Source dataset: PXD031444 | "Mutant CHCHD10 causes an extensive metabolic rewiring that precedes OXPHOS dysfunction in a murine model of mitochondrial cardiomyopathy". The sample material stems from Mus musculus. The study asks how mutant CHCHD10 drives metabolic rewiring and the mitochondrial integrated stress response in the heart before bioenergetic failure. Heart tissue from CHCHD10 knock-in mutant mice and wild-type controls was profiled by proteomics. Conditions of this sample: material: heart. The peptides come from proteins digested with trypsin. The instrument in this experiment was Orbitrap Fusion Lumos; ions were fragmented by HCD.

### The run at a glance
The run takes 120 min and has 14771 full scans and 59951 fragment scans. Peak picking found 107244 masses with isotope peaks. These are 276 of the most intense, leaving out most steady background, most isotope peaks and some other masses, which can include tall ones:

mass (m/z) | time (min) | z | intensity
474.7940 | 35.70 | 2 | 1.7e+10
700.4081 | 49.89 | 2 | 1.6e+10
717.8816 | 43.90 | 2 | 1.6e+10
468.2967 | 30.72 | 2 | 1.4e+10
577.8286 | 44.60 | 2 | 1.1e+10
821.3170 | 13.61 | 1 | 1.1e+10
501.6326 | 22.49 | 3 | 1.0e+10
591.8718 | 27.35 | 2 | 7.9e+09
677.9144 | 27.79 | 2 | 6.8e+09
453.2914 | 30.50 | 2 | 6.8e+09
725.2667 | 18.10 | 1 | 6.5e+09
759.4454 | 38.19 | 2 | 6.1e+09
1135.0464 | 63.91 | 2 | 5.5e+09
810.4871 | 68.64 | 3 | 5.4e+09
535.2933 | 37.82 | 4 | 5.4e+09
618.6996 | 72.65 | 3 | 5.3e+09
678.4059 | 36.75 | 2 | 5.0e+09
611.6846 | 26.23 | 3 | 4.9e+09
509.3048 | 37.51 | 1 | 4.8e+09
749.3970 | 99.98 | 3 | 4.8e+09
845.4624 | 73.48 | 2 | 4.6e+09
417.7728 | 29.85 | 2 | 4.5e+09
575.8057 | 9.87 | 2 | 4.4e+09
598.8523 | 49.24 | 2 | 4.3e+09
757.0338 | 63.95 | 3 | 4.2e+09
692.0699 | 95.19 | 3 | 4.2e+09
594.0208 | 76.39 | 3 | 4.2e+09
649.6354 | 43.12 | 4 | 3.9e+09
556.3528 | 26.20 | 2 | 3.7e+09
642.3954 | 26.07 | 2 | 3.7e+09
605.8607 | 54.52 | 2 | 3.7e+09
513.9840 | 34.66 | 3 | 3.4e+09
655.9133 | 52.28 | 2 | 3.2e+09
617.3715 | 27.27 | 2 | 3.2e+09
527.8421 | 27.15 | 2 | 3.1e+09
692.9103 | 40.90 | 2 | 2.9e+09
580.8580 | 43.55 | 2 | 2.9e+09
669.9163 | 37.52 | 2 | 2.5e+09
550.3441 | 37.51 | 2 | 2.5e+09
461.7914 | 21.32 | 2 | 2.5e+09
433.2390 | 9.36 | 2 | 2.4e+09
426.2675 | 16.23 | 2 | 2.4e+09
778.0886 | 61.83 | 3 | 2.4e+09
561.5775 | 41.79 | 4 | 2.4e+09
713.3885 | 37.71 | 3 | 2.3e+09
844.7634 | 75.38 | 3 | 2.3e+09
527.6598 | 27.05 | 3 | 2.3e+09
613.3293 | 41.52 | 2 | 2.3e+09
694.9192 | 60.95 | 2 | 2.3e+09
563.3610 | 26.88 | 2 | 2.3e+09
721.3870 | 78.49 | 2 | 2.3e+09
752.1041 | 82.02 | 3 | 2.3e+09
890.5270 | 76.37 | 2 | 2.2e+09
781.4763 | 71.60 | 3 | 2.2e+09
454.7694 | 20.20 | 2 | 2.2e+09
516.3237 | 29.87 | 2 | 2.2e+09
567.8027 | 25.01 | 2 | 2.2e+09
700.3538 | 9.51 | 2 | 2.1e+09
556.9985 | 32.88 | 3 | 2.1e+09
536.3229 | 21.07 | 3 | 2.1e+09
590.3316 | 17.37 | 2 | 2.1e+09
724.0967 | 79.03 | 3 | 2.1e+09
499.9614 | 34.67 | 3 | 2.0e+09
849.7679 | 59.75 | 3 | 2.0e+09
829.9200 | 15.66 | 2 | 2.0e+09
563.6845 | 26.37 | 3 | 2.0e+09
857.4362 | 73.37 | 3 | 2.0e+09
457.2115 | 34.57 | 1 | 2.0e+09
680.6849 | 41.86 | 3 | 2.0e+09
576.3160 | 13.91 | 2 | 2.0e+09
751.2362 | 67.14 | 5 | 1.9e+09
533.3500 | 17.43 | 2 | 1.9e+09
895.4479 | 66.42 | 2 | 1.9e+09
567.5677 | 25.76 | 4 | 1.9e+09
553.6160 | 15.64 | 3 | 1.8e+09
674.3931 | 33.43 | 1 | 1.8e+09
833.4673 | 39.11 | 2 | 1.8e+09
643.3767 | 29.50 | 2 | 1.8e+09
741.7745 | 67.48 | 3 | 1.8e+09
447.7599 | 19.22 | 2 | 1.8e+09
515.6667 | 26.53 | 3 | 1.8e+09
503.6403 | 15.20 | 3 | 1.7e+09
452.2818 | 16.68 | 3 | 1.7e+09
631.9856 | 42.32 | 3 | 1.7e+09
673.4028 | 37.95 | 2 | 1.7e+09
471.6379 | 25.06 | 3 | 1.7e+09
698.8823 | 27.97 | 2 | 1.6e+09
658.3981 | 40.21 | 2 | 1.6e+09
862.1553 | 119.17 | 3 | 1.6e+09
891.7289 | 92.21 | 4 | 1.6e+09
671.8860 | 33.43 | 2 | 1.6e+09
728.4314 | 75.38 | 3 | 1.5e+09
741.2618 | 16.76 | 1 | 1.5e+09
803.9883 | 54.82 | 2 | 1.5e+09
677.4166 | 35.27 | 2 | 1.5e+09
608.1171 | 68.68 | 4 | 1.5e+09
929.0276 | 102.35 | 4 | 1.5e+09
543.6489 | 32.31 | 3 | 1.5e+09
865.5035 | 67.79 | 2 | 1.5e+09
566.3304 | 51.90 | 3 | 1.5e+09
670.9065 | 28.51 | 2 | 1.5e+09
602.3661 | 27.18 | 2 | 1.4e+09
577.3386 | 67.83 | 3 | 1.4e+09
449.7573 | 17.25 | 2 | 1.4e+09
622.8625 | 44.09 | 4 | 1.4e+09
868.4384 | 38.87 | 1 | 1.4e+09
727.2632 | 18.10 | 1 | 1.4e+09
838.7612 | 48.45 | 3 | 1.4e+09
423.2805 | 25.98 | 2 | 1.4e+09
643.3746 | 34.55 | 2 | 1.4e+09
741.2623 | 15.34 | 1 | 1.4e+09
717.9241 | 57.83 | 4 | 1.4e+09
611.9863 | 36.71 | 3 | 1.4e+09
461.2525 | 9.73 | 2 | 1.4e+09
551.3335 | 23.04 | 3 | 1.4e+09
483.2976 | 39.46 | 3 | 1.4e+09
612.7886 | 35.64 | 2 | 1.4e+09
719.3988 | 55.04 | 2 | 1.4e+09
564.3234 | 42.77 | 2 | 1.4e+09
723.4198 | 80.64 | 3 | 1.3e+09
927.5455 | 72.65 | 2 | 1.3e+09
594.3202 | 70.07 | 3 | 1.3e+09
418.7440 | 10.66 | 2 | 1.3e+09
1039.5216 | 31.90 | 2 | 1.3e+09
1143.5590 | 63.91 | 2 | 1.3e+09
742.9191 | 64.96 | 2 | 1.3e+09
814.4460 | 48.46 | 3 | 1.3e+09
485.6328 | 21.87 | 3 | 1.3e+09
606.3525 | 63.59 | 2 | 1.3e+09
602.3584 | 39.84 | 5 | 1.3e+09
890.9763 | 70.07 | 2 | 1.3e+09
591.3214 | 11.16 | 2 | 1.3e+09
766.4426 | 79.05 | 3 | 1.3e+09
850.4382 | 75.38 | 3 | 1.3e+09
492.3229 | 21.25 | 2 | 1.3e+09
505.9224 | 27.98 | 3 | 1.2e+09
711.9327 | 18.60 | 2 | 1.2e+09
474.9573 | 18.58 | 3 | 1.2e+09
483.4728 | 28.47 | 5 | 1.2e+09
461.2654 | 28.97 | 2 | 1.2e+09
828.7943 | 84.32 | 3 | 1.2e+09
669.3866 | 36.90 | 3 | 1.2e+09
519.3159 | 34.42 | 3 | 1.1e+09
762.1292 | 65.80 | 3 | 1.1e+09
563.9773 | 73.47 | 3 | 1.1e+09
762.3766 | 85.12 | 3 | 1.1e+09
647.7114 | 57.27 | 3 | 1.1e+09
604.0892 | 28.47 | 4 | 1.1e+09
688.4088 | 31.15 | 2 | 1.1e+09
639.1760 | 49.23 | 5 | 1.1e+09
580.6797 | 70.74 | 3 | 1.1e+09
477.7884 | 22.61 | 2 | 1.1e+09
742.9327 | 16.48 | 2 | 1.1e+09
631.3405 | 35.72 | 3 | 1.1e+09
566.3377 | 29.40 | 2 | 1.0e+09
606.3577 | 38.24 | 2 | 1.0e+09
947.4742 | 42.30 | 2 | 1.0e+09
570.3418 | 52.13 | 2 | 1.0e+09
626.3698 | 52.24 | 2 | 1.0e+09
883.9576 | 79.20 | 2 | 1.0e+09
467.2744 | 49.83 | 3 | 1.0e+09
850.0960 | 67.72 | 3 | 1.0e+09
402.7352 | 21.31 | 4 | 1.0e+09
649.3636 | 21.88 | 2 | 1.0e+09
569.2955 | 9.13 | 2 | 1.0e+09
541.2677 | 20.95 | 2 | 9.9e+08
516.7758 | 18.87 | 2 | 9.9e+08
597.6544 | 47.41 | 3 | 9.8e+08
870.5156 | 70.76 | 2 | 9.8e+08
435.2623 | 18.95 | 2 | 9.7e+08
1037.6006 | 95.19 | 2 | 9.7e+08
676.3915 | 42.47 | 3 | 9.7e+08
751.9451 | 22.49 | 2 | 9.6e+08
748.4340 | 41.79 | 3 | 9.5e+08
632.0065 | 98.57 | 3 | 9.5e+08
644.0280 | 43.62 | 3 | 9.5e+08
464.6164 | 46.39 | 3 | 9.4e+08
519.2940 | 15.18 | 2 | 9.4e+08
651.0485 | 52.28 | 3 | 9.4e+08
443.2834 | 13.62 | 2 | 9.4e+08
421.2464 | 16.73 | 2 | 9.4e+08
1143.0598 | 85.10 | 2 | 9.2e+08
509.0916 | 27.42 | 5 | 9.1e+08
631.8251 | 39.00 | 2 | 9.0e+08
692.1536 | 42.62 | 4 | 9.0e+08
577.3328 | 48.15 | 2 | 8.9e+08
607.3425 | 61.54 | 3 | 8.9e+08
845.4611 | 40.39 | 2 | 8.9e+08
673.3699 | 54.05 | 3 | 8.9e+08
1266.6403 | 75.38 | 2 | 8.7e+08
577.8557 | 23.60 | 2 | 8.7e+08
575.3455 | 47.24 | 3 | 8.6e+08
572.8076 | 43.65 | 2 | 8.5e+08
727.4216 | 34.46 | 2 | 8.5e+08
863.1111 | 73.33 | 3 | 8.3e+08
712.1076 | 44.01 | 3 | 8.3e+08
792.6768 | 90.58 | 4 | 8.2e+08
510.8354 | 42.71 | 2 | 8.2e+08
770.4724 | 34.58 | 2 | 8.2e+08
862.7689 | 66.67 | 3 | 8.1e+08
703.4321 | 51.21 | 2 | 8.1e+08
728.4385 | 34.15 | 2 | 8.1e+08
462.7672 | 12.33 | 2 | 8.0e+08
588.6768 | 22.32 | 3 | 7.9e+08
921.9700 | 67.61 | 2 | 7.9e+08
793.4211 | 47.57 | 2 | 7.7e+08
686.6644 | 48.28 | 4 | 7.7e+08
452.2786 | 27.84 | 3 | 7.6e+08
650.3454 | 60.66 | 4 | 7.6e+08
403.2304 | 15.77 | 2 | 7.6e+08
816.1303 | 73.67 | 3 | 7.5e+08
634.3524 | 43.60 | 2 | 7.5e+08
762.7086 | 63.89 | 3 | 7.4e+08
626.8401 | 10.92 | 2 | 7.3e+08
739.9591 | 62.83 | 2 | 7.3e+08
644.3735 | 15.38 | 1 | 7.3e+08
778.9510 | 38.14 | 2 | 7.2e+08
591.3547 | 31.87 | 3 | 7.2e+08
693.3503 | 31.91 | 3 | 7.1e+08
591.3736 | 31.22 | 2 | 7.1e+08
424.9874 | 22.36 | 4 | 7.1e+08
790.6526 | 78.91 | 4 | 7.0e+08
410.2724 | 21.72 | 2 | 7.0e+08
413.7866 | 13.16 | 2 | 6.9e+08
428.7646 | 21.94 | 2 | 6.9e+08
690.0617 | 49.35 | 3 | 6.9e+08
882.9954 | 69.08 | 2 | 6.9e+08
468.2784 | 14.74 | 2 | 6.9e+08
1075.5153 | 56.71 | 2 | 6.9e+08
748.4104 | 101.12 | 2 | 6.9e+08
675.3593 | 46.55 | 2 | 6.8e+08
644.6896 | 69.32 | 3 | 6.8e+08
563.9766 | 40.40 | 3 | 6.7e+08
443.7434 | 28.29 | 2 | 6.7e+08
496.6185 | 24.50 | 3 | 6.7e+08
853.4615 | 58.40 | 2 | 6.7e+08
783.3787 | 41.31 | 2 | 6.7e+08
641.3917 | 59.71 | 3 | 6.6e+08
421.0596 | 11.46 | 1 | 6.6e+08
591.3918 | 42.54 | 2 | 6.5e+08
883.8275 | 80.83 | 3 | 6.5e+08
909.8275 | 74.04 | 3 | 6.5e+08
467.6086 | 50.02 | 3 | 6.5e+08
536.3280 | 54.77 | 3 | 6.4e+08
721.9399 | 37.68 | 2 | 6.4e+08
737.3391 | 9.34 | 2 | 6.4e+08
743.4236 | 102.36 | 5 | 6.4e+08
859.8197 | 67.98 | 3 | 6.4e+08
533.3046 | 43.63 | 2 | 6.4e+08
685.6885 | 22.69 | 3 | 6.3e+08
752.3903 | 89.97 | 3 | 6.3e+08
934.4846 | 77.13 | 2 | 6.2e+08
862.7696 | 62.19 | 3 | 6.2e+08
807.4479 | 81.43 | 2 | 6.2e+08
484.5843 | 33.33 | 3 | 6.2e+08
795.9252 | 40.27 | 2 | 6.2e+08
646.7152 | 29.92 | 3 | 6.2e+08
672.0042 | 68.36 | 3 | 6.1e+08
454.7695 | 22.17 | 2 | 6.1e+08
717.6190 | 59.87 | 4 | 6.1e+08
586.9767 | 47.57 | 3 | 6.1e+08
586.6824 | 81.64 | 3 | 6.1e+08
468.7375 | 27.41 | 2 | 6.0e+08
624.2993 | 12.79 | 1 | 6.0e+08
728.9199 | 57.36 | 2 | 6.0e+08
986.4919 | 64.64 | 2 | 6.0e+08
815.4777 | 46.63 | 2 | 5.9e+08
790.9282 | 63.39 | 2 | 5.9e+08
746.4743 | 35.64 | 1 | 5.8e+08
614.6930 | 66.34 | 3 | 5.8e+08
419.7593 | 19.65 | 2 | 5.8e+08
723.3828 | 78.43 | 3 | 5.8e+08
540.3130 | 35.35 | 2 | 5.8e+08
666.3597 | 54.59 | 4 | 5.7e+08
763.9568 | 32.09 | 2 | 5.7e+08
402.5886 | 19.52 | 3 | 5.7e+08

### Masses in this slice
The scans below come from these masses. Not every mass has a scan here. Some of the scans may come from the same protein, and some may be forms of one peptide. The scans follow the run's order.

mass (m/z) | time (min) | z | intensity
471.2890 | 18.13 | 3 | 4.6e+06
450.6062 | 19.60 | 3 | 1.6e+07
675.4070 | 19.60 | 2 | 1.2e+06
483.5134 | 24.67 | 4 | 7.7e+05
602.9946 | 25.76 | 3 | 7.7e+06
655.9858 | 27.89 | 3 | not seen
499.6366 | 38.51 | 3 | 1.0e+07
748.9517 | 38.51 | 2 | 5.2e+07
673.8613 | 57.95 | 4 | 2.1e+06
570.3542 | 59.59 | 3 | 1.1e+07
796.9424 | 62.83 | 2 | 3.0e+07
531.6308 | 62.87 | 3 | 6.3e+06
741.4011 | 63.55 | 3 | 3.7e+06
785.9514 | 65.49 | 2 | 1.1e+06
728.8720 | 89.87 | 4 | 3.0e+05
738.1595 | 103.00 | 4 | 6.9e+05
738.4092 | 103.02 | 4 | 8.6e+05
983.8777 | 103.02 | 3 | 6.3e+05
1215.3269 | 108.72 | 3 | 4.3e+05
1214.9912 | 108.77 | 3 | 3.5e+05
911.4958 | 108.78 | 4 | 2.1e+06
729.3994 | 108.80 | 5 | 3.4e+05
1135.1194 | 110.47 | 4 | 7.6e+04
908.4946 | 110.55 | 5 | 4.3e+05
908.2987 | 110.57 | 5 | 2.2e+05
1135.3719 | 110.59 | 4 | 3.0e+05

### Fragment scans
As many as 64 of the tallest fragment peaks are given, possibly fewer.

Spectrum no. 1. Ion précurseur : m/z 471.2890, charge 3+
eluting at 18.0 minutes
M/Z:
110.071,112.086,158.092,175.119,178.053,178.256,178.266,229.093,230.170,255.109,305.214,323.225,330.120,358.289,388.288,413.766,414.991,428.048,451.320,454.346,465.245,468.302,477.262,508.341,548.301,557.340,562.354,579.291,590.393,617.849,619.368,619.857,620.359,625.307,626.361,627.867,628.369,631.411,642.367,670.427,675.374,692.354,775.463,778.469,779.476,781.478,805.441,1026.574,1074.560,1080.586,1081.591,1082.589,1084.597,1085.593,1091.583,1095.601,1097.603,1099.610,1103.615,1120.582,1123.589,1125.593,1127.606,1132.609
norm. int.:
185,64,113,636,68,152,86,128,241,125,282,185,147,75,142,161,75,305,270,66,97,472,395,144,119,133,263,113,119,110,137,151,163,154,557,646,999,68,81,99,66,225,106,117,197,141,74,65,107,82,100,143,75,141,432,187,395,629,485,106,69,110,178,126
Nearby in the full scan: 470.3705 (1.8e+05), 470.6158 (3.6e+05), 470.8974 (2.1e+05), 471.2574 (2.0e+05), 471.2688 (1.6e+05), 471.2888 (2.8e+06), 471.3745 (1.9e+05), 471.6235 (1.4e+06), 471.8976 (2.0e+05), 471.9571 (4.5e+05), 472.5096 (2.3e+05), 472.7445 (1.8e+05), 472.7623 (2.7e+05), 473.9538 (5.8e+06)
Match: [+304.2071]-GDASGLK[+304.2071]R (fairly confident)
From: Mitochondrial import receptor subunit TOM70 (Tomm70, Q9CZW5)
Fragment annotation:
y(1) 175.119
y(6)^2 468.302
b(2) 477.262
cleaved tag 305.214
b(5) 692.354
b(7)^2 619.368
y(2)-NH3 590.393
b(3) 548.301
y(1)-NH3 158.092
b(6) 805.441
Imm-R-NH3 112.086

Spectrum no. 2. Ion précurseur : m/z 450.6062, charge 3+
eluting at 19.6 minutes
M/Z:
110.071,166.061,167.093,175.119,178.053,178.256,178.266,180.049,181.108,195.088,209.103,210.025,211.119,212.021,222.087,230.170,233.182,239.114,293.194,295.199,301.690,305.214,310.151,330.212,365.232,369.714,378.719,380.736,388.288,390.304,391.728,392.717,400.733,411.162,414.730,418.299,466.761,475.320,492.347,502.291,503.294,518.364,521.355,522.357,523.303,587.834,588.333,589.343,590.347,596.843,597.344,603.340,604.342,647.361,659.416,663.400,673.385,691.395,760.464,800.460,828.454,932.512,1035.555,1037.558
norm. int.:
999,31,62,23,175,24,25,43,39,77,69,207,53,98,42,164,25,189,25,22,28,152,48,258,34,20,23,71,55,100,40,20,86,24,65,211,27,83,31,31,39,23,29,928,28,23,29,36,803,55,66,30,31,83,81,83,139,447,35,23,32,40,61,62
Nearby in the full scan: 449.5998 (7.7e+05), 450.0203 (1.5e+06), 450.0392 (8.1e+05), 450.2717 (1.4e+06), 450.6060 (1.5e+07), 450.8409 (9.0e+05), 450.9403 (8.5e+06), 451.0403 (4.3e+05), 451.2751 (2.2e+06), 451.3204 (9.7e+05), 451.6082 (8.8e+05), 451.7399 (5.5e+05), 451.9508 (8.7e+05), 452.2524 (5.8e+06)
Match: [+304.2071]-IGDTHAK[+304.2071] (confident)
From: Extracellular superoxide dismutase [Cu-Zn] (Sod3, O09164)
Fragment annotation:
Imm-H 110.071
y(2) 522.357
b(3) 590.347
b(4) 691.395
y(3)^2 330.212
b(1) 418.299
internal TH 239.114
cleaved tag 305.214
b(4)-H2O 673.385
a(1) 390.304
a(4) 663.400
b(2) 475.320
y(3) 659.416
y(4)^2 380.736
internal HA 209.103
b(5)^2 414.730
internal TH-CO 211.119
internal THA 310.151
y(6) 932.512
internal HA-CO 181.108
y(4) 760.464
b(5) 828.454
y(6)^2 466.761
internal GDTH 411.162
a(5) 800.460

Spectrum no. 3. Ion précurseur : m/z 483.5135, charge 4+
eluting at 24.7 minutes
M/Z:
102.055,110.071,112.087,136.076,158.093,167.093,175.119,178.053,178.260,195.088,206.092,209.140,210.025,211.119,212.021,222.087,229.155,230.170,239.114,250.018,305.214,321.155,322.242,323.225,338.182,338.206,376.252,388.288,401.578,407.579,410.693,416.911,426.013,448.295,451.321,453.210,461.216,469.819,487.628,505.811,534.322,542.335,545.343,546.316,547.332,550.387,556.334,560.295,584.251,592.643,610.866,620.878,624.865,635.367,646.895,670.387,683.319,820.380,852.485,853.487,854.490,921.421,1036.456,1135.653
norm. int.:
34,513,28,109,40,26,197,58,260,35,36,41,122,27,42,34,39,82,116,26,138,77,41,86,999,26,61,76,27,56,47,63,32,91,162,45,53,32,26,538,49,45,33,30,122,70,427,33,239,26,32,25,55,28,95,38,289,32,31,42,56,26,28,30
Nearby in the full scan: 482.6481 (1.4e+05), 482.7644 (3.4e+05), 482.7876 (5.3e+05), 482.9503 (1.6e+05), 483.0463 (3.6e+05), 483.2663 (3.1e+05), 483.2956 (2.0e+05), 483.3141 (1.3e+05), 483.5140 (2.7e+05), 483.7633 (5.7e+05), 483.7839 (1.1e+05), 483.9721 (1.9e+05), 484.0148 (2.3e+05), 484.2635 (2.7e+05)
Match: [+304.2071]-ASK[+304.2071]DTHVMDYR (confident)
From: Proteasome activator complex subunit 2 (Psme2, P97372)
Fragment annotation:
y(2) 338.182
b(4)^2 505.811
Imm-H 110.071
b(5)^2 556.334
y(5) 683.319
y(4) 584.251
y(1) 175.119
cleaved tag 305.214
b(5)-H2O^2 547.332
internal TH 239.114
Imm-Y 136.076
b(3)^2 448.295
y(2)-NH3 321.155
b(6)^3 416.911
b(1) 376.252
b(6)^2 624.865
y(7)^2 461.216
y(6)^2 410.693
y(3) 453.210
y(1)-NH3 158.093
y(6) 820.380
internal SK[+304.2071]D 635.367
Imm-R-NH3 112.087
y(8) 1036.456
internal TH-CO 211.119
y(7) 921.421

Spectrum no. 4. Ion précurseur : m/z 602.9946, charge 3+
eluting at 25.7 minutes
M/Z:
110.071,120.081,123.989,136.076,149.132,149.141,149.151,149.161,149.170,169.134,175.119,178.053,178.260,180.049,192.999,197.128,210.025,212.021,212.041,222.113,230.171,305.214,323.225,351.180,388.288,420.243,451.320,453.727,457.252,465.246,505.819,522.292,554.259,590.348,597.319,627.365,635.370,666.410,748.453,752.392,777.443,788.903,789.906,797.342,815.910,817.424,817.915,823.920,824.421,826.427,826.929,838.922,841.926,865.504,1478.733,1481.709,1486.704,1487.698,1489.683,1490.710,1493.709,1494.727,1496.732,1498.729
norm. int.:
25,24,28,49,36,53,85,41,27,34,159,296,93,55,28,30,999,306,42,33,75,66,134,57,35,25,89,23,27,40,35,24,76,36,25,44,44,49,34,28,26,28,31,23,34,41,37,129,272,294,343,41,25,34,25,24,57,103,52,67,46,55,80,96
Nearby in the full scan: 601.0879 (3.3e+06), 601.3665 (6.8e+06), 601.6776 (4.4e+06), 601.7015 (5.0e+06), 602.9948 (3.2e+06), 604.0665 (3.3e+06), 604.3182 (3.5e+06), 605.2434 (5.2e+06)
Match: [+304.2071]-C[+57.0215]LK[+304.2071]NEYSER (fairly confident)
From: COX assembly mitochondrial protein 2 homolog (Cmc2, Q8K199)
Fragment annotation:
y(1) 175.119
y(4) 554.259
cleaved tag 305.214
Imm-Y 136.076
b(5)^2 627.365
b(1) 465.246
b(3)^2 505.819
parent-NH3^3 597.319
y(6) 797.342

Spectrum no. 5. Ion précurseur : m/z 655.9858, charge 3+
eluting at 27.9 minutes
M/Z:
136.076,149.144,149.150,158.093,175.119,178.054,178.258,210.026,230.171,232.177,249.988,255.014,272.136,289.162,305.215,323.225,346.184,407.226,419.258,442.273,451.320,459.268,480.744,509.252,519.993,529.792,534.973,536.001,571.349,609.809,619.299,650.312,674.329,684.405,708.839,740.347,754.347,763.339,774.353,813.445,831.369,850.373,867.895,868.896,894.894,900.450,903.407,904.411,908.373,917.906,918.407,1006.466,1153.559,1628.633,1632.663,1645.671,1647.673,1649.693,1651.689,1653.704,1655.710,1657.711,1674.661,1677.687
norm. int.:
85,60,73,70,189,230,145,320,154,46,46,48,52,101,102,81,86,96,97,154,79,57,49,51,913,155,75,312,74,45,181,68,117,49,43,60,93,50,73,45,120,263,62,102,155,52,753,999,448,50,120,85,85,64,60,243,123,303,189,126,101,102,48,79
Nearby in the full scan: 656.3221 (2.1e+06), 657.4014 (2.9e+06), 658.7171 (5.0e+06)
Match: [+304.2071]-HLEEM[+15.9949]GVSEEMQAR (fairly confident)
From: Prostacyclin synthase (Ptgis, O35074)
Fragment annotation:
y(7) 850.373
y(1) 175.119
b(1) 442.273
cleaved tag 305.215
b(4)^2 407.226
y(9) 1006.466
y(1)-NH3 158.093
parent-NH3^3 650.312
b(6)^2 509.252
y(6) 763.339
b(5)^2 480.744
b(3) 684.405
b(4) 813.445

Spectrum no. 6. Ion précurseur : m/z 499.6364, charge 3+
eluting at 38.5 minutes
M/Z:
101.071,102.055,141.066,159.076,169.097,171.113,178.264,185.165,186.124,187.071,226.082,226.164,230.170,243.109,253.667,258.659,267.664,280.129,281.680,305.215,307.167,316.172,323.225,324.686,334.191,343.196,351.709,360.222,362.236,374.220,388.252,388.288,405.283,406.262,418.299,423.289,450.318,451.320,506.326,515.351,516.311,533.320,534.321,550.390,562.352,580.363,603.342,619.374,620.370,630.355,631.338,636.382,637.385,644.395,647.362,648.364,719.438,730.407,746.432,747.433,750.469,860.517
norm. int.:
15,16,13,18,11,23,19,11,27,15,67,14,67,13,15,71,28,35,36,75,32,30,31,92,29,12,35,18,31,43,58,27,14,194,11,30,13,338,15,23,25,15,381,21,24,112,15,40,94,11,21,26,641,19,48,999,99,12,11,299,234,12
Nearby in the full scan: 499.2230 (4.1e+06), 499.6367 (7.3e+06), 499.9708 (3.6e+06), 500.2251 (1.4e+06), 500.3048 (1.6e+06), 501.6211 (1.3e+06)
Match: [+304.2071]-TQNVLGEK[+304.2071] (confident)
From: Small ribosomal subunit protein uS3 (Rps3, P62908)
Fragment annotation:
b(3) 648.364
y(3) 637.385
b(2) 534.321
y(1) 451.320
b(4) 747.433
y(4) 750.469
b(1) 406.262
y(2) 580.363
a(4) 719.438
a(3) 620.370
cleaved tag 305.215
y(3)-H2O 619.374
y(2)-H2O^2 281.680
b(2)-H2O 516.311
y(2)-H2O 562.352
internal LG 171.113
b(3)-NH3 631.338
internal GE-CO 159.076
Imm-E 102.055
internal GE 187.071
Imm-Q 101.071
a(2) 506.326
y(1)^2 226.164
internal QN 243.109
b(5) 860.517
b(4)-NH3 730.407
b(3)-H2O 630.355

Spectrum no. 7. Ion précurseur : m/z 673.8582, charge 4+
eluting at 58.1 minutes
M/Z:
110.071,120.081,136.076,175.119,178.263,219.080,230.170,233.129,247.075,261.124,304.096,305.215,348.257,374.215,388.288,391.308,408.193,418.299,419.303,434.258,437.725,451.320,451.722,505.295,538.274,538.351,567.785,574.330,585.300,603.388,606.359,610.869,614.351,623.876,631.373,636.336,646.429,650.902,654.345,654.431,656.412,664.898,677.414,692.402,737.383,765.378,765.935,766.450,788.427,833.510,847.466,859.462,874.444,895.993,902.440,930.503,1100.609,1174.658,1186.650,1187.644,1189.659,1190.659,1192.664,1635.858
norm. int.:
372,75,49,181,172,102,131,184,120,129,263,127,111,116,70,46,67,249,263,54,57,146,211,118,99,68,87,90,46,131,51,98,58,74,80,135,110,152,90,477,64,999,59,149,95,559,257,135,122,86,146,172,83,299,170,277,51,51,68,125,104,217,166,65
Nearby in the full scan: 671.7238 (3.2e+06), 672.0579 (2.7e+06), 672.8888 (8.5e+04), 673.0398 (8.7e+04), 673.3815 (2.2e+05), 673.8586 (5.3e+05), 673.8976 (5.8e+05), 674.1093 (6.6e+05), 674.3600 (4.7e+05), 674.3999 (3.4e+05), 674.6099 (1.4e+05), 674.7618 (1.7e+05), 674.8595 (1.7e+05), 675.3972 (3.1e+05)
Match: [+304.2071]-EAMEHPYFYTVVK[+304.2071]DQAR (confident)
From: Casein kinase II subunit alpha (Csnk2a1, Q60737)
Fragment annotation:
b(4) 765.378
Imm-H 110.071
y(12)^2 895.993
y(10)^2 765.935
b(5)^2 451.722
y(1) 175.119
b(5) 902.440
y(9)^2 692.402
y(11)^2 847.466
b(3) 636.336
cleaved tag 305.215
b(2) 505.295
y(3) 374.215
y(8)^2 610.869
a(4) 737.383
a(5) 874.444
Imm-F 120.081
internal PYF 408.193
b(1) 434.258
Imm-Y 136.076

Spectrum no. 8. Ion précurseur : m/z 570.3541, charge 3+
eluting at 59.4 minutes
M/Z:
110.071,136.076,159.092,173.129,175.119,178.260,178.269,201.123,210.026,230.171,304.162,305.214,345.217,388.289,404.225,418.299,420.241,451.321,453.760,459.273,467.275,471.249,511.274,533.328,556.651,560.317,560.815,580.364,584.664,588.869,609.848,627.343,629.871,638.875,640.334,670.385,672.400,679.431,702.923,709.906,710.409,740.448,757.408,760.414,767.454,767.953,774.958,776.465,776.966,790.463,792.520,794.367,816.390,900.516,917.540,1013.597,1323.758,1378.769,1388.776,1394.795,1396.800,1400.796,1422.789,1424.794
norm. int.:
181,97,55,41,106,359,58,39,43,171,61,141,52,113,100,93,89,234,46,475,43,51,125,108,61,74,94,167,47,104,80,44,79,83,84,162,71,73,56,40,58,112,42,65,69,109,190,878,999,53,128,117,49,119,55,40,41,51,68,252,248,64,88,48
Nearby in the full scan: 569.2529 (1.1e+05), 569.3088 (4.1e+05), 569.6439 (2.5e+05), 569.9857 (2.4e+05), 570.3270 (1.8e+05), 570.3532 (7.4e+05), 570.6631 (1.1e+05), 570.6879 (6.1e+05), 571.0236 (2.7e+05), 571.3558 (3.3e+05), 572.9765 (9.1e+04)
Match: [+304.2071]-IDRLDLVEK[+304.2071] (confident)
From: Extracellular superoxide dismutase [Cu-Zn] (Sod3, O09164)
Fragment annotation:
b(5)^2 459.273
y(1) 451.321
y(2) 580.364
cleaved tag 305.214
y(4) 792.520
b(5)-NH3 900.516
b(2) 533.328
y(7)^2 588.869
b(1) 418.299
b(8)^2 629.871
y(3) 679.431
b(3)-NH3 672.400
b(5) 917.540
b(3)^2 345.217
b(6)-NH3 1013.597

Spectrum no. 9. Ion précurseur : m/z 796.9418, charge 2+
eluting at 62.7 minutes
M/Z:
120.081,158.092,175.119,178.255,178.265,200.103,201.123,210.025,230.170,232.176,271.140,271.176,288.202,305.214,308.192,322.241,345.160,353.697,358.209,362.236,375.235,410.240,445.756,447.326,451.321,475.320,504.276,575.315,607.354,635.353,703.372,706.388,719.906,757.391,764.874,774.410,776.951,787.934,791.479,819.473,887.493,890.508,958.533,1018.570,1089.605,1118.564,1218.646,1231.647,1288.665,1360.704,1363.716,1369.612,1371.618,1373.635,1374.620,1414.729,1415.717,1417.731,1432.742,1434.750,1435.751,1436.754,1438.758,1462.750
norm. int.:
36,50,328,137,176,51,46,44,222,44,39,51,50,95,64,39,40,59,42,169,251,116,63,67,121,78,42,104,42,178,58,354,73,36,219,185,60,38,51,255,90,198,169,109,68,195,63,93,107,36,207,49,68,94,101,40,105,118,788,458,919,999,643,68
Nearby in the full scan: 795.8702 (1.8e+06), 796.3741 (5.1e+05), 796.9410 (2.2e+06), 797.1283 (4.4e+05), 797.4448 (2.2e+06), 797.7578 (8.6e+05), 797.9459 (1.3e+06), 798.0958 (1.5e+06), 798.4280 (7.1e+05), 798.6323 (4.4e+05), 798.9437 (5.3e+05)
Match: [+304.2071]-GLC[+57.0215]AIAQAESLR (confident)
From: Small ribosomal subunit protein uS3 (Rps3, P62908)
Fragment annotation:
b(4) 706.388
y(1) 175.119
b(5) 819.473
y(3) 375.235
b(6) 890.508
y(10) 1118.564
y(7) 774.410
b(3) 635.353
b(1) 362.236
y(9) 958.533
b(7) 1018.570
b(10)-NH3 1288.665
y(5) 575.315
cleaved tag 305.214
y(11) 1231.647
y(8) 887.493
b(2) 475.320
b(8) 1089.605
a(2) 447.326
b(9) 1218.646
y(6) 703.372
y(2)-NH3 271.176
a(5) 791.479
y(1)-NH3 158.092
y(2) 288.202
a(3) 607.354
y(3)-NH3 358.209
y(4) 504.276
internal LC[+57.0215]A 345.160
internal AQA 271.140
parent-H2O^2 787.934
y(7)-NH3 757.391

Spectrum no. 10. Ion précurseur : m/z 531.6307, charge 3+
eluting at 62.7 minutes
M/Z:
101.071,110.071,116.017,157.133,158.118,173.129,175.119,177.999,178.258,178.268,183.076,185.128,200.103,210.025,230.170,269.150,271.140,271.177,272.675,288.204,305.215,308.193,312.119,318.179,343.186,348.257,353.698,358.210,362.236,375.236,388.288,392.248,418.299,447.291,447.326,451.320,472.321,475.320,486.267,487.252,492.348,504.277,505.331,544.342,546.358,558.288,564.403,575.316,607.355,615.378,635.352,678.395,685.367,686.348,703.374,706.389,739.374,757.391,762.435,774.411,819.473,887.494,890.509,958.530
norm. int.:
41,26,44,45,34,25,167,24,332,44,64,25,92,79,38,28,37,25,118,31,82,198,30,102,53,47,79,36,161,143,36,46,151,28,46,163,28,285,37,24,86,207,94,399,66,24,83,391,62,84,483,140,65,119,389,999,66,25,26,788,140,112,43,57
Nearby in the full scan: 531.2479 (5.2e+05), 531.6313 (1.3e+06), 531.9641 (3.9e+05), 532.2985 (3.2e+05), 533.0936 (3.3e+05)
The same neutral mass as scan 9, at another charge and at about the same time. Recurring here: that scan's y(2), y(3), y(4), y(5), y(6), y(7), y(8) and y(9).
Match: [+304.2071]-GLC[+57.0215]AIAQAESLR (confident)
From: Small ribosomal subunit protein uS3 (Rps3, P62908)
Fragment annotation:
b(4) 706.389
y(7) 774.411
b(3) 635.352
y(5) 575.316
y(6) 703.374
b(2) 475.320
y(4) 504.277
y(1) 175.119
b(1) 362.236
y(3) 375.236
b(5) 819.473
a(4) 678.395
y(6)-NH3 686.348
y(8) 887.494
internal AQ 200.103
cleaved tag 305.215
y(6)-H2O 685.367
a(3) 607.355
y(9) 958.530
y(6)-H2O^2 343.186
a(2) 447.326
internal AI-CO 157.133
b(6) 890.509
Imm-Q 101.071
internal AQA 271.140
y(4)-H2O 486.267
y(3)-NH3 358.210
y(2) 288.204
y(7)-NH3 757.391
y(2)-NH3 271.177
internal AI 185.128
y(5)-NH3 558.288
y(4)-NH3 487.252

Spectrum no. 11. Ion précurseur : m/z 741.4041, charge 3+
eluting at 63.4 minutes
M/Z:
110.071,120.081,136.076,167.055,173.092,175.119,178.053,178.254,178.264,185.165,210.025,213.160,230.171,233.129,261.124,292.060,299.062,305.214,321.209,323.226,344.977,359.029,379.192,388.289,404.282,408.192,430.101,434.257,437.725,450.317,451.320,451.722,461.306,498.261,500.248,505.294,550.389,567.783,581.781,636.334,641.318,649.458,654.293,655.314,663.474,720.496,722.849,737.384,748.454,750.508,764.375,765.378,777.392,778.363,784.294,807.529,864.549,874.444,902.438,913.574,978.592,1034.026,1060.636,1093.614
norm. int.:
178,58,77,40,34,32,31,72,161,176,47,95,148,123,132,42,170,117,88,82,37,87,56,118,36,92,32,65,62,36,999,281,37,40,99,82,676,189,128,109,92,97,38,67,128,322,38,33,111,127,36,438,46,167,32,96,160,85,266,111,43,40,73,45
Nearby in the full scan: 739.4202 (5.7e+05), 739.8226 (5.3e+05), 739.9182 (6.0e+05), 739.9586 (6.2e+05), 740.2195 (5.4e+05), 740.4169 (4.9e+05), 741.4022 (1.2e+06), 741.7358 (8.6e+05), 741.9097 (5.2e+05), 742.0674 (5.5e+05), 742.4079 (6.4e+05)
Compared with scan 7, the neutral mass is about 470.21 Da lighter. Shared peaks include scan 7's b(1), b(2), b(3), b(4), b(5) and b(5)^2.
Match: [+304.2071]-EAMEHPYFYTVVK[+304.2071] (fairly confident)
From: Casein kinase II subunit alpha (Csnk2a1, Q60737)
Fragment annotation:
y(1) 451.320
y(2) 550.389
b(4) 765.378
b(5)^2 451.722
b(5) 902.438
Imm-H 110.071
b(10)-H2O^2 778.363
internal PY 261.124
b(7)^2 581.781
y(4) 750.508
internal PY-CO 233.129
cleaved tag 305.214
y(5) 913.574
b(3) 636.334
b(6)^2 500.248
y(3) 649.458
internal PYF 408.192
a(5) 874.444
b(2) 505.294
Imm-Y 136.076
y(6) 1060.636
b(8)^2 655.314
b(1) 434.257
Imm-F 120.081
a(4) 737.384

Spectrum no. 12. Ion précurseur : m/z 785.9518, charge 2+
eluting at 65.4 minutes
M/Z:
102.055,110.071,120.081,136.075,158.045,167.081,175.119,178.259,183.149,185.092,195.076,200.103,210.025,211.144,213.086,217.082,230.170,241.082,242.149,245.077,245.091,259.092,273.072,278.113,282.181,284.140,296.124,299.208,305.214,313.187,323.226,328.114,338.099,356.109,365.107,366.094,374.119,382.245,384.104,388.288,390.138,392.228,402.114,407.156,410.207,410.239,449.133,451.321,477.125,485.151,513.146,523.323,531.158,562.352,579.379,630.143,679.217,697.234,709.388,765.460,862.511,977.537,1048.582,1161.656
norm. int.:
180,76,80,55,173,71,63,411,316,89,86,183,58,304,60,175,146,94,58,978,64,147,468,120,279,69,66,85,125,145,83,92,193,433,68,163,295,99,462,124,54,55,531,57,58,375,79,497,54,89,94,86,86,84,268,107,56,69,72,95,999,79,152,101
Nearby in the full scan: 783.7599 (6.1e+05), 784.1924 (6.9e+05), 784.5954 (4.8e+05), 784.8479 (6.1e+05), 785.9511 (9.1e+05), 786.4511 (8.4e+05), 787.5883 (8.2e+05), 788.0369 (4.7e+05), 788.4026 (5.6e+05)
Match: PLAQLADPWQK[+304.2071] (confident)
From: Ribosomal protein S6 kinase alpha-3 (Rps6ka3, P18654)
Fragment annotation:
y(4) 862.511
y(1) 451.321
b(4) 410.239
a(2) 183.149
b(2) 211.144
b(3) 282.181
y(2) 579.379
y(6) 1048.582
internal LAQ 313.187
cleaved tag 305.214
y(7) 1161.656
a(4) 382.245
y(3) 765.460
b(5) 523.323
y(2)-NH3 562.352
y(5) 977.537
b(7) 709.388
b(4)-H2O 392.228

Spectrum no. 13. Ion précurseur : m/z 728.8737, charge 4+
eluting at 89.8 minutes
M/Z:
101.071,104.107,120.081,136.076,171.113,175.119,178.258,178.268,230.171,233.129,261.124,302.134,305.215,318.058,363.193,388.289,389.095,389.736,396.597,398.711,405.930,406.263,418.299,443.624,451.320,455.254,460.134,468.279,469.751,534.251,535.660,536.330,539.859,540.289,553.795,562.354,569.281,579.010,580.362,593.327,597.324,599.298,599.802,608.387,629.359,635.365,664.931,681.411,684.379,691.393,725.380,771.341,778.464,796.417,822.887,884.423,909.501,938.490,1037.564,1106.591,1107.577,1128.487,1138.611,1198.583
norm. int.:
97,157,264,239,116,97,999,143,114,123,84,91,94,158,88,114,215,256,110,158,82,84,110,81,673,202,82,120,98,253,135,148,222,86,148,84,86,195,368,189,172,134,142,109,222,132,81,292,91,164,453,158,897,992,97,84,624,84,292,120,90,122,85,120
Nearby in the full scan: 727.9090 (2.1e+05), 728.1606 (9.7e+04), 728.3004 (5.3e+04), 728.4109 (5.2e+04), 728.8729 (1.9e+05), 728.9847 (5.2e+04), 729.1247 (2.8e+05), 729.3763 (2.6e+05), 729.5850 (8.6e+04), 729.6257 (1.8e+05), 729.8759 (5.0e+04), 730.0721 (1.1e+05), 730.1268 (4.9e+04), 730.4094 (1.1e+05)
Match: [+304.2071]-YEQAIQC[+57.0215]YTEAISLC[+57.0215]PTEK[+304.2071] (confident)
From: Mitochondrial import receptor subunit TOM70 (Tomm70, Q9CZW5)
Fragment annotation:
b(4) 796.417
y(4) 778.464
y(1) 451.320
b(5) 909.501
b(3) 725.380
y(2) 580.362
y(3) 681.411
b(6) 1037.564
y(4)^2 389.736
Imm-Y 136.076
b(2) 597.324
b(1) 468.279
y(5)^2 469.751
Imm-Q 101.071
cleaved tag 305.215
internal TEA 302.134
y(7) 1138.611
y(5) 938.490
y(2)-H2O 562.354

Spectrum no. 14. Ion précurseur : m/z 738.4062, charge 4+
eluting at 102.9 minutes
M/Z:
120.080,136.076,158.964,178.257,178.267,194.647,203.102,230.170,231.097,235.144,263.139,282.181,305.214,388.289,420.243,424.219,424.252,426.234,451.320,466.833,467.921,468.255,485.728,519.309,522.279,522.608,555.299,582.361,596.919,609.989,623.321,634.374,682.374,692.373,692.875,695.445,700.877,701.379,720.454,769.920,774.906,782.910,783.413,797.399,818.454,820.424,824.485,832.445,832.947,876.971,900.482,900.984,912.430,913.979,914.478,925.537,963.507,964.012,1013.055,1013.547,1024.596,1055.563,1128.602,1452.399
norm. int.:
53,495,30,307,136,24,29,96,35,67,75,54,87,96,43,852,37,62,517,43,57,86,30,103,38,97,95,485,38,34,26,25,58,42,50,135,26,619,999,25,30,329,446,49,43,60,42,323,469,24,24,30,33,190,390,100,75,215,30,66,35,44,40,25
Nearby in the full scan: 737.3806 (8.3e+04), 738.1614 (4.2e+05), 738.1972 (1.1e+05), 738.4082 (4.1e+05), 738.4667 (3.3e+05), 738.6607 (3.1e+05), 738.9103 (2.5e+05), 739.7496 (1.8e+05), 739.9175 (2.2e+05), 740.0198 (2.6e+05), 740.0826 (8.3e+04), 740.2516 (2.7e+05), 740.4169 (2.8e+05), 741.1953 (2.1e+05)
Match: [+304.2071]-DVYDDGK[+304.2071]YVYVVTELMK[+304.2071] at M+1 (confident)
From: Ribosomal protein S6 kinase alpha-3 (Rps6ka3, P18654)
Fragment annotation:
b(7)^2 701.379
y(1) 451.320
Imm-Y 136.076
y(2) 582.361
b(9)^2 M+1 832.947
b(8)^2 M+1 783.413
b(10)^2 M+1 914.478
b(8)^2 782.910
b(9)^2 832.445
b(11)^2 M+1 964.012
b(10)^2 913.979
y(3) 695.445
b(2) 519.309
y(5) 925.537
cleaved tag 305.214
internal VY 263.139
b(11)^2 963.507
internal VY-CO 235.144
b(3) 682.374
b(7)-NH3^2 692.875
b(4) 797.399
b(1) 420.243
b(7)-H2O^2 692.373
y(4) 824.485
internal TE 231.097
y(6) 1024.596
b(5) 912.430
b(12)^2 1013.055
internal TE-CO 203.102

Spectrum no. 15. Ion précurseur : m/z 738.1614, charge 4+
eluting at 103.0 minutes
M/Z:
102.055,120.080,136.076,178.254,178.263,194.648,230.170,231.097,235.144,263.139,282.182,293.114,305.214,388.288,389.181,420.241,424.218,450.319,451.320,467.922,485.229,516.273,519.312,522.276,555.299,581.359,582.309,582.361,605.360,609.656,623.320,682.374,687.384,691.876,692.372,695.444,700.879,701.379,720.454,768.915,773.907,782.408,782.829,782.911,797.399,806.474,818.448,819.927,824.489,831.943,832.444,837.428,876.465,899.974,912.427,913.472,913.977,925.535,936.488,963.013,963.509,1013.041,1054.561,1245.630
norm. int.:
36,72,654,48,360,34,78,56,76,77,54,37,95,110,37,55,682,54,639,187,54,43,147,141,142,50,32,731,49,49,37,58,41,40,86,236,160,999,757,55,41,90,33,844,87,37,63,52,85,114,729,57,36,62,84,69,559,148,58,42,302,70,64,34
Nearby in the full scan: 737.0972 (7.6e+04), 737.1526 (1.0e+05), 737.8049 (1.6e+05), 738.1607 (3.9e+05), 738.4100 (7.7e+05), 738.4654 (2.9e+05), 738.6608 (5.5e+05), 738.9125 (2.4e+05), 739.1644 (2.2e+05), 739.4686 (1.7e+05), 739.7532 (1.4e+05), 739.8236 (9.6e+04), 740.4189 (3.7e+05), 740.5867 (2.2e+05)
Match: [+304.2071]-DVYDDGK[+304.2071]YVYVVTELMK[+304.2071] (confident)
From: Ribosomal protein S6 kinase alpha-3 (Rps6ka3, P18654)
Fragment annotation:
b(7)^2 701.379
b(8)^2 782.911
y(2) 582.361
b(9)^2 832.444
Imm-Y 136.076
y(1) 451.320
b(10)^2 913.977
b(11)^2 963.509
y(3) 695.444
y(5) 925.535
b(2) 519.312
cleaved tag 305.214
b(4) 797.399
b(7)-H2O^2 692.372
y(4) 824.489
b(5) 912.427
internal VY 263.139
internal VY-CO 235.144
b(12)^2 1013.041
b(13)-H2O^2 1054.561
b(3) 682.374
internal TE 231.097
b(1) 420.241
internal DGK[+304.2071] 605.360
b(8)-H2O^2 773.907
y(4)-H2O 806.474
Imm-E 102.055

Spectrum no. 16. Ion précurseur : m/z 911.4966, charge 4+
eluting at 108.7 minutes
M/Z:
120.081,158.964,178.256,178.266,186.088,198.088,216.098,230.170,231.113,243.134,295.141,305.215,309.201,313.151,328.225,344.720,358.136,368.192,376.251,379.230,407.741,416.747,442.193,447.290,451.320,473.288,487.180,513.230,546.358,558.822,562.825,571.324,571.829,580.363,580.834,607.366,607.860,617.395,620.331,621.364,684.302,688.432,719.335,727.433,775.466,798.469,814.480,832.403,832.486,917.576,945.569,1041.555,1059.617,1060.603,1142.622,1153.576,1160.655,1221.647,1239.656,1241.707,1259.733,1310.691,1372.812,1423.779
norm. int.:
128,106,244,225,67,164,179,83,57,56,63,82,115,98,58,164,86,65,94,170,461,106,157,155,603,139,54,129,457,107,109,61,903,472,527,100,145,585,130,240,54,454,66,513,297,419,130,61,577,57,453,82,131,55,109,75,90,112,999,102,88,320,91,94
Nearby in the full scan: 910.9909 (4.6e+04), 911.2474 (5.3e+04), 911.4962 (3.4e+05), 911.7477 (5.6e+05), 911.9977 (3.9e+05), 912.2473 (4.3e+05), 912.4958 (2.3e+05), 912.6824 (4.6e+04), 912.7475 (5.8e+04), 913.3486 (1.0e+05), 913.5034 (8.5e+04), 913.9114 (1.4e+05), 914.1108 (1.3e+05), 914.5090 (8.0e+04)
Match: [+304.2071]-AAVAASGLNTVLEGDGQFTLLAPTNEAFEK[+304.2071] (confident)
From: Transforming growth factor-beta-induced protein ig-h3 (Tgfbi, P82198)
Fragment annotation:
y(8) 1239.656
y(1) 451.320
b(4) 617.395
b(7) 832.486
y(3) 727.433
y(2) 580.363
b(3) 546.358
b(5) 688.432
b(8) 945.569
y(4) 798.469
y(9) 1310.691
b(6) 775.466
internal NT 216.098
internal NT-H2O 198.088
internal PTNE 442.193
b(2) 447.290
b(9) 1059.617
y(8)^2 620.331
b(7)-H2O 814.480
internal PTNEA 513.230
Imm-F 120.081
y(8)-H2O 1221.647
internal PTN 313.151
b(1) 376.251
y(10) 1423.779
b(12) 1372.812
b(10) 1160.655
b(11) 1259.733
internal GDGQ 358.136
y(6) 1041.555
cleaved tag 305.215
internal GQ 186.088
internal PTN-H2O 295.141
internal TLL 328.225
a(8) 917.576
internal LE 243.134

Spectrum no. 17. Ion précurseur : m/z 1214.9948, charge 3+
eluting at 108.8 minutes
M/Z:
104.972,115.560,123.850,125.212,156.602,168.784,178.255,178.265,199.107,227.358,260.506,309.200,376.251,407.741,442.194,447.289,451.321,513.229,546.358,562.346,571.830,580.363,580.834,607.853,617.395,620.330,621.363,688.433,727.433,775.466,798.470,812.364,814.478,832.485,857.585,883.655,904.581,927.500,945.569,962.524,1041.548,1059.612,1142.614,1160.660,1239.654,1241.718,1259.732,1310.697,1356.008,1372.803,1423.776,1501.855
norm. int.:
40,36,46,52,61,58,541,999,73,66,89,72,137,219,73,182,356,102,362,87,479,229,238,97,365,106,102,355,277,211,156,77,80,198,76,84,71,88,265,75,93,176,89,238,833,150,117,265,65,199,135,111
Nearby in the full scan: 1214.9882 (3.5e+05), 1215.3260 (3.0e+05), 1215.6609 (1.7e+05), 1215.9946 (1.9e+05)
The same neutral mass as scan 16, in a different charge state and at about the same time. Shared peaks include scan 16's y(2), y(3), y(4), y(6), y(8), y(8)^2, y(9) and y(10).
Match: [+304.2071]-AAVAASGLNTVLEGDGQFTLLAPTNEAFEK[+304.2071] (confident)
From: Transforming growth factor-beta-induced protein ig-h3 (Tgfbi, P82198)
Fragment annotation:
y(8) 1239.654
b(4) 617.395
b(3) 546.358
y(1) 451.321
b(5) 688.433
y(3) 727.433
b(8) 945.569
y(9) 1310.697
b(10) 1160.660
y(2) 580.363
b(6) 775.466
b(12) 1372.803
b(7) 832.485
b(2) 447.289
b(9) 1059.612
y(4) 798.470
b(11)-H2O 1241.718
b(1) 376.251
y(10) 1423.776
b(11) 1259.732
b(13) 1501.855
y(8)^2 620.330
internal PTNEA 513.229
y(6) 1041.548
b(7)-H2O 814.478
internal PTNE 442.194
internal PT 199.107

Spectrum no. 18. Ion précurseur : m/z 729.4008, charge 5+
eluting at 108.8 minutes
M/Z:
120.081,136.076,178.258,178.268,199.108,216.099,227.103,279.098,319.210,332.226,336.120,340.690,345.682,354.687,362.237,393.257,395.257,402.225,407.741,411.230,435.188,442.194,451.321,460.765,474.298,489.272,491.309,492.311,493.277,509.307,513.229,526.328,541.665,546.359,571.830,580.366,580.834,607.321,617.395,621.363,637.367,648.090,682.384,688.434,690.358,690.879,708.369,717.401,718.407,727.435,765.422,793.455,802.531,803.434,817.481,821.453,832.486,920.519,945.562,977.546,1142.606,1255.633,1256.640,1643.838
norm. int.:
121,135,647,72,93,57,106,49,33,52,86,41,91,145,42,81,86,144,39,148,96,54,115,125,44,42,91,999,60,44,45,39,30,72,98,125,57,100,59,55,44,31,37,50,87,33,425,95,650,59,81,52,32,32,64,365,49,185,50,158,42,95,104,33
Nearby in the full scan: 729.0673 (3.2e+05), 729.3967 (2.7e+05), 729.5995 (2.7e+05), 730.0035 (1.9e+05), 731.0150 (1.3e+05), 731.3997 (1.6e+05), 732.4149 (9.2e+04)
The same neutral mass as scan 17, at another charge and at about the same time. Shared peaks include scan 17's b(3), b(4), b(5), b(7), b(8), y(1), y(2) and y(3).
Match: [+304.2071]-AAVAASGLNTVLEGDGQFTLLAPTNEAFEK[+304.2071] (fairly confident)
From: Transforming growth factor-beta-induced protein ig-h3 (Tgfbi, P82198)
Fragment annotation:
y(2) 580.366
Imm-F 120.081
y(1) 451.321
b(3) 546.359
b(4) 617.395
y(3) 727.435
b(5) 688.434
b(8) 945.562
b(7) 832.486
y(7) 1142.606

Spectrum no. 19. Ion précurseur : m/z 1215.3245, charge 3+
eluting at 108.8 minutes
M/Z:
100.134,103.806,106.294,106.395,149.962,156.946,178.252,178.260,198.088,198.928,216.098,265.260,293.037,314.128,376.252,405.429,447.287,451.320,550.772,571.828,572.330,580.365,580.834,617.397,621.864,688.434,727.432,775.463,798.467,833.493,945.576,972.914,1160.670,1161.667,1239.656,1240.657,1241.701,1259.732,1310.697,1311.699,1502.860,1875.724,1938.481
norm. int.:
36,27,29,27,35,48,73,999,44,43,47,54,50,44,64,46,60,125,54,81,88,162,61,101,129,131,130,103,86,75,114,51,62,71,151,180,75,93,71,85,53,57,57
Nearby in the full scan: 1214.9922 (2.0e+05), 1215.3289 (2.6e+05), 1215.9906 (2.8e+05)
Match: [+304.2071]-AAVAASGLNTVLEGDGQFTLLAPTNEAFEK[+304.2071] at M+1 (fairly confident)
From: Transforming growth factor-beta-induced protein ig-h3 (Tgfbi, P82198)
Fragment annotation:
y(8) M+1 1240.657
y(2) 580.365
y(8) 1239.656
b(5) 688.434
y(3) 727.432
y(1) 451.320
b(8) 945.576
b(6) 775.463
b(4) 617.397
b(11) 1259.732
y(4) 798.467
y(9) M+1 1311.699
y(9) 1310.697
b(10) M+1 1161.667
b(1) 376.252
b(10) 1160.670
b(2) 447.287
internal ASG 216.098
internal ASG-H2O 198.088

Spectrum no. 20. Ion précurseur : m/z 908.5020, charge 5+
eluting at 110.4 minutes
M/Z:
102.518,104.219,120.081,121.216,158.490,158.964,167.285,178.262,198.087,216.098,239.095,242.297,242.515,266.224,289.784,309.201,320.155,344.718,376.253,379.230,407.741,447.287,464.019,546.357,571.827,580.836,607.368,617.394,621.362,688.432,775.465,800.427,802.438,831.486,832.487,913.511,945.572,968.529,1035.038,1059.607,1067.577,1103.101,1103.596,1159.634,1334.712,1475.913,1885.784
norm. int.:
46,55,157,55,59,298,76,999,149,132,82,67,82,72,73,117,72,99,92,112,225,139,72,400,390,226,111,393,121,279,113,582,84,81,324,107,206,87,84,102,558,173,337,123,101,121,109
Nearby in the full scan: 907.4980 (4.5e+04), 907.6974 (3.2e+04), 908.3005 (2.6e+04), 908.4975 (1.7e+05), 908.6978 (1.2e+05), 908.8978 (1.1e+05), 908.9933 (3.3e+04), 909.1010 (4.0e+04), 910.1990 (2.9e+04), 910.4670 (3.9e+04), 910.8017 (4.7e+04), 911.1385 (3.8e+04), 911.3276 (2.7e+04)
Match: [+304.2071]-AAVAASGLNTVLEGDGQFTLLAPTNEAFEK[+304.2071]IPAETLNR at M+1 (fairly confident)
From: Transforming growth factor-beta-induced protein ig-h3 (Tgfbi, P82198)
Fragment annotation:
y(7) 800.427
y(16)^2 1067.577
b(3) 546.357
b(4) 617.394
y(17)^2 M+1 1103.596
b(7) 832.487
b(5) 688.432
b(8) 945.572
y(17)^2 1103.101
Imm-F 120.081
internal NT-H2O 198.087
b(2) 447.287
internal NT 216.098
y(18)^2 1159.634
b(6) 775.465
y(8) 913.511
b(9) 1059.607
b(1) 376.253
y(14)^2 968.529

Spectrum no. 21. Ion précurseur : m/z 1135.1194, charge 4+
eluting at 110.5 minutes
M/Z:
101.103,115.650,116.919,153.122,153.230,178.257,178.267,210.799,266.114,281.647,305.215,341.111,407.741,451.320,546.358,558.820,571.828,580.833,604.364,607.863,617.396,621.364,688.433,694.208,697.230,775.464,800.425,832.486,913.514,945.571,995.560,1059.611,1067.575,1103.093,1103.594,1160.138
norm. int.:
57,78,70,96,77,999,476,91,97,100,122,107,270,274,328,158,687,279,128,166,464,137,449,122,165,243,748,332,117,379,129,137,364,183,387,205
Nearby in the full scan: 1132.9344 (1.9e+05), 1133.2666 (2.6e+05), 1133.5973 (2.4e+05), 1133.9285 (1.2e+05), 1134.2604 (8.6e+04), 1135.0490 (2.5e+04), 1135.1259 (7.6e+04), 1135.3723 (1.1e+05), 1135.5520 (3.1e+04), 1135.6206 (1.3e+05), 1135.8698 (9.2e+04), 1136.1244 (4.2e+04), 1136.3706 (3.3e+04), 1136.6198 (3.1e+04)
Compared with scan 18, the neutral mass is about 894.48 Da heavier. The peaks in common include that scan's b(3), b(4), b(5), b(7) and b(8).
Match: [+304.2071]-AAVAASGLNTVLEGDGQFTLLAPTNEAFEK[+304.2071]IPAETLNR (fairly confident)
From: Transforming growth factor-beta-induced protein ig-h3 (Tgfbi, P82198)
Fragment annotation:
y(7) 800.425
b(4) 617.396
b(5) 688.433
y(17)^2 M+1 1103.594
b(8) 945.571
y(16)^2 1067.575
b(7) 832.486
b(3) 546.358
b(6) 775.464
y(17)^2 1103.093
b(9) 1059.611
cleaved tag 305.215
y(8) 913.514

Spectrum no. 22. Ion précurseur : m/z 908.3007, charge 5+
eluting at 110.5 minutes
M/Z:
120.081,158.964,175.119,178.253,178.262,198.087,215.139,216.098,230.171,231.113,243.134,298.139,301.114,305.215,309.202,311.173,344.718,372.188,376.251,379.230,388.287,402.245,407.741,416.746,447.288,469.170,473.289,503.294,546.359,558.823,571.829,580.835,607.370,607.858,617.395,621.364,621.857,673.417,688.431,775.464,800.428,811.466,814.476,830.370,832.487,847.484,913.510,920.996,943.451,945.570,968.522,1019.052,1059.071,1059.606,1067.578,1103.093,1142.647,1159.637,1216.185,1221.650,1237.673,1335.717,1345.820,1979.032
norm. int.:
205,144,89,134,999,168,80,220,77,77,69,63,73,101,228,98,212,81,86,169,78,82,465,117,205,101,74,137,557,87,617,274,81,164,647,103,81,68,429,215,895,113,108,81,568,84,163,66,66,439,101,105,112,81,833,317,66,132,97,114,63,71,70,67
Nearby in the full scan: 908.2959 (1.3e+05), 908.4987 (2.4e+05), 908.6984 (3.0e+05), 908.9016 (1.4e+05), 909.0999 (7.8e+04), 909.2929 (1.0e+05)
The same neutral mass as scan 21, in a different charge state and at about the same time. Recurring here: scan 21's b(6), b(7), b(8), b(9), y(7), y(8), y(16)^2 and y(17)^2.
Match: [+304.2071]-AAVAASGLNTVLEGDGQFTLLAPTNEAFEK[+304.2071]IPAETLNR (fairly confident)
From: Transforming growth factor-beta-induced protein ig-h3 (Tgfbi, P82198)
Fragment annotation:
y(7) 800.428
y(16)^2 1067.578
b(4) 617.395
b(7) 832.487
b(3) 546.359
b(8) 945.570
b(5) 688.431
y(17)^2 1103.093
internal NT 216.098
b(6) 775.464
b(2) 447.288
Imm-F 120.081
internal NT-H2O 198.087
y(8) 913.510
y(4) 503.294
y(18)^2 1159.637
y(11)^2 811.466
y(16)-NH3^2 1059.071
b(7)-H2O 814.476
y(15)^2 1019.052
y(14)^2 968.522
cleaved tag 305.215
y(19)^2 1216.185
y(1) 175.119
b(1) 376.251
y(3) 402.245
internal SGLN 372.188
b(9) 1059.606
internal TL 215.139
internal DGQ 301.114
y(9) 1345.820
internal LE 243.134
y(9)^2 673.417
b(10)-H2O 1142.647
internal PAE 298.139

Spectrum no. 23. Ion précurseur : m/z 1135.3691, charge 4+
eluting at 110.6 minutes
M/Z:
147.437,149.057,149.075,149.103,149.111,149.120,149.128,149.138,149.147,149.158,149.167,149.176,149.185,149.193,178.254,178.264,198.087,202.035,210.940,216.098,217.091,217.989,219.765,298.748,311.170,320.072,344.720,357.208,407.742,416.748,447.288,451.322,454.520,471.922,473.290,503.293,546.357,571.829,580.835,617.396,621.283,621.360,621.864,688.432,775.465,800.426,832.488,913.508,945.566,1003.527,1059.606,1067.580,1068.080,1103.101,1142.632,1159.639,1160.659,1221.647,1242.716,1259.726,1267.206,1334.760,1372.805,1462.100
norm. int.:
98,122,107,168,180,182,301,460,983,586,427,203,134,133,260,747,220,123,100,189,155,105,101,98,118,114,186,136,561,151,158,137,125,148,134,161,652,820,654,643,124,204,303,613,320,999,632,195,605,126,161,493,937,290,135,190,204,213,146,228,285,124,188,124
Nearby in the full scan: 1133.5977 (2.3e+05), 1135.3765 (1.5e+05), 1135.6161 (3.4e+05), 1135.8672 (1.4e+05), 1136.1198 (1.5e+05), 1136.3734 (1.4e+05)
Match: [+304.2071]-AAVAASGLNTVLEGDGQFTLLAPTNEAFEK[+304.2071]IPAETLNR at M+1 (fairly confident)
From: Transforming growth factor-beta-induced protein ig-h3 (Tgfbi, P82198)
Fragment annotation:
y(7) 800.426
y(16)^2 M+1 1068.080
b(3) 546.357
b(4) 617.396
b(7) 832.488
b(5) 688.432
b(8) 945.566
y(16)^2 1067.580
b(6) 775.465
y(17)^2 1103.101
b(11) 1259.726
internal ASG-H2O 198.087
b(10) 1160.659
y(8) 913.508
y(18)^2 1159.639
internal ASG 216.098
b(12) 1372.805
y(4) 503.293
b(9) 1059.606
b(2) 447.288
b(11)-NH3 1242.716

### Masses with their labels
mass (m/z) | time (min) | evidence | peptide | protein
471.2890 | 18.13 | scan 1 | [+304.2071]-GDASGLK[+304.2071]R | Tomm70
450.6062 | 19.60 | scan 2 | [+304.2071]-IGDTHAK[+304.2071] | Sod3
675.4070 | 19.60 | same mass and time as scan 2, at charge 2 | [+304.2071]-IGDTHAK[+304.2071] | Sod3
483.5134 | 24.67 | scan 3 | [+304.2071]-ASK[+304.2071]DTHVMDYR | Psme2
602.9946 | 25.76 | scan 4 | [+304.2071]-C[+57.0215]LK[+304.2071]NEYSER | Cmc2
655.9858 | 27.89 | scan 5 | [+304.2071]-HLEEM[+15.9949]GVSEEMQAR | Ptgis
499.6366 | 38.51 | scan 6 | [+304.2071]-TQNVLGEK[+304.2071] | Rps3
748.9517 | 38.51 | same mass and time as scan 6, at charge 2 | [+304.2071]-TQNVLGEK[+304.2071] | Rps3
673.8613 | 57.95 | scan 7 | [+304.2071]-EAMEHPYFYTVVK[+304.2071]DQAR | Csnk2a1
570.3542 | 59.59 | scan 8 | [+304.2071]-IDRLDLVEK[+304.2071] | Sod3
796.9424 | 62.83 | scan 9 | [+304.2071]-GLC[+57.0215]AIAQAESLR | Rps3
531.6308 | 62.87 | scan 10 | [+304.2071]-GLC[+57.0215]AIAQAESLR | Rps3
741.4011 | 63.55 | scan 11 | [+304.2071]-EAMEHPYFYTVVK[+304.2071] | Csnk2a1
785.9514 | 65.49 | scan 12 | PLAQLADPWQK[+304.2071] | Rps6ka3
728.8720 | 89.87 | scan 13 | [+304.2071]-YEQAIQC[+57.0215]YTEAISLC[+57.0215]PTEK[+304.2071] | Tomm70
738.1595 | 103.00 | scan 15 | [+304.2071]-DVYDDGK[+304.2071]YVYVVTELMK[+304.2071] | Rps6ka3
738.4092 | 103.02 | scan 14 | [+304.2071]-DVYDDGK[+304.2071]YVYVVTELMK[+304.2071] at M+1 | Rps6ka3
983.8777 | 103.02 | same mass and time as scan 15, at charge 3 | [+304.2071]-DVYDDGK[+304.2071]YVYVVTELMK[+304.2071] | Rps6ka3
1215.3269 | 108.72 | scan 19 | [+304.2071]-AAVAASGLNTVLEGDGQFTLLAPTNEAFEK[+304.2071] at M+1 | Tgfbi
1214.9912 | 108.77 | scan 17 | [+304.2071]-AAVAASGLNTVLEGDGQFTLLAPTNEAFEK[+304.2071] | Tgfbi
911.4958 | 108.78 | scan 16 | [+304.2071]-AAVAASGLNTVLEGDGQFTLLAPTNEAFEK[+304.2071] | Tgfbi
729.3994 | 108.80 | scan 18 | [+304.2071]-AAVAASGLNTVLEGDGQFTLLAPTNEAFEK[+304.2071] | Tgfbi
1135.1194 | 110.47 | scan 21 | [+304.2071]-AAVAASGLNTVLEGDGQFTLLAPTNEAFEK[+304.2071]IPAETLNR | Tgfbi
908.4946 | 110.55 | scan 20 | [+304.2071]-AAVAASGLNTVLEGDGQFTLLAPTNEAFEK[+304.2071]IPAETLNR at M+1 | Tgfbi
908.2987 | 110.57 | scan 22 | [+304.2071]-AAVAASGLNTVLEGDGQFTLLAPTNEAFEK[+304.2071]IPAETLNR | Tgfbi
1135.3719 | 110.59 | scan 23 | [+304.2071]-AAVAASGLNTVLEGDGQFTLLAPTNEAFEK[+304.2071]IPAETLNR at M+1 | Tgfbi

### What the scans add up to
- Scans 1 and 13: 2 peptides of Mitochondrial import receptor subunit TOM70 (Tomm70, Q9CZW5). These scans cover residues 75-82 and 133-151 of its 611 residues.
- Scans 2 and 8: 2 peptides of Extracellular superoxide dismutase [Cu-Zn] (Sod3, O09164). These scans cover residues 39-54 of its 251 residues.
- Scans 6, 9 and 10: 2 peptides of Small ribosomal subunit protein uS3 (Rps3, P62908). These scans cover residues 55-62 and 95-106 of its 243 residues.
- Scans 7 and 11: 2 peptides of Casein kinase II subunit alpha (Csnk2a1, Q60737). These scans cover residues 317-333 of its 391 residues.
- Scans 12, 14 and 15: 2 peptides of Ribosomal protein S6 kinase alpha-3 (Rps6ka3, P18654). These scans cover residues 2-12 and 481-497 of its 740 residues.
- Scans 16, 17, 18, 19, 20, 21, 22 and 23: 2 peptides of Transforming growth factor-beta-induced protein ig-h3 (Tgfbi, P82198). These scans cover residues 258-295 of its 683 residues.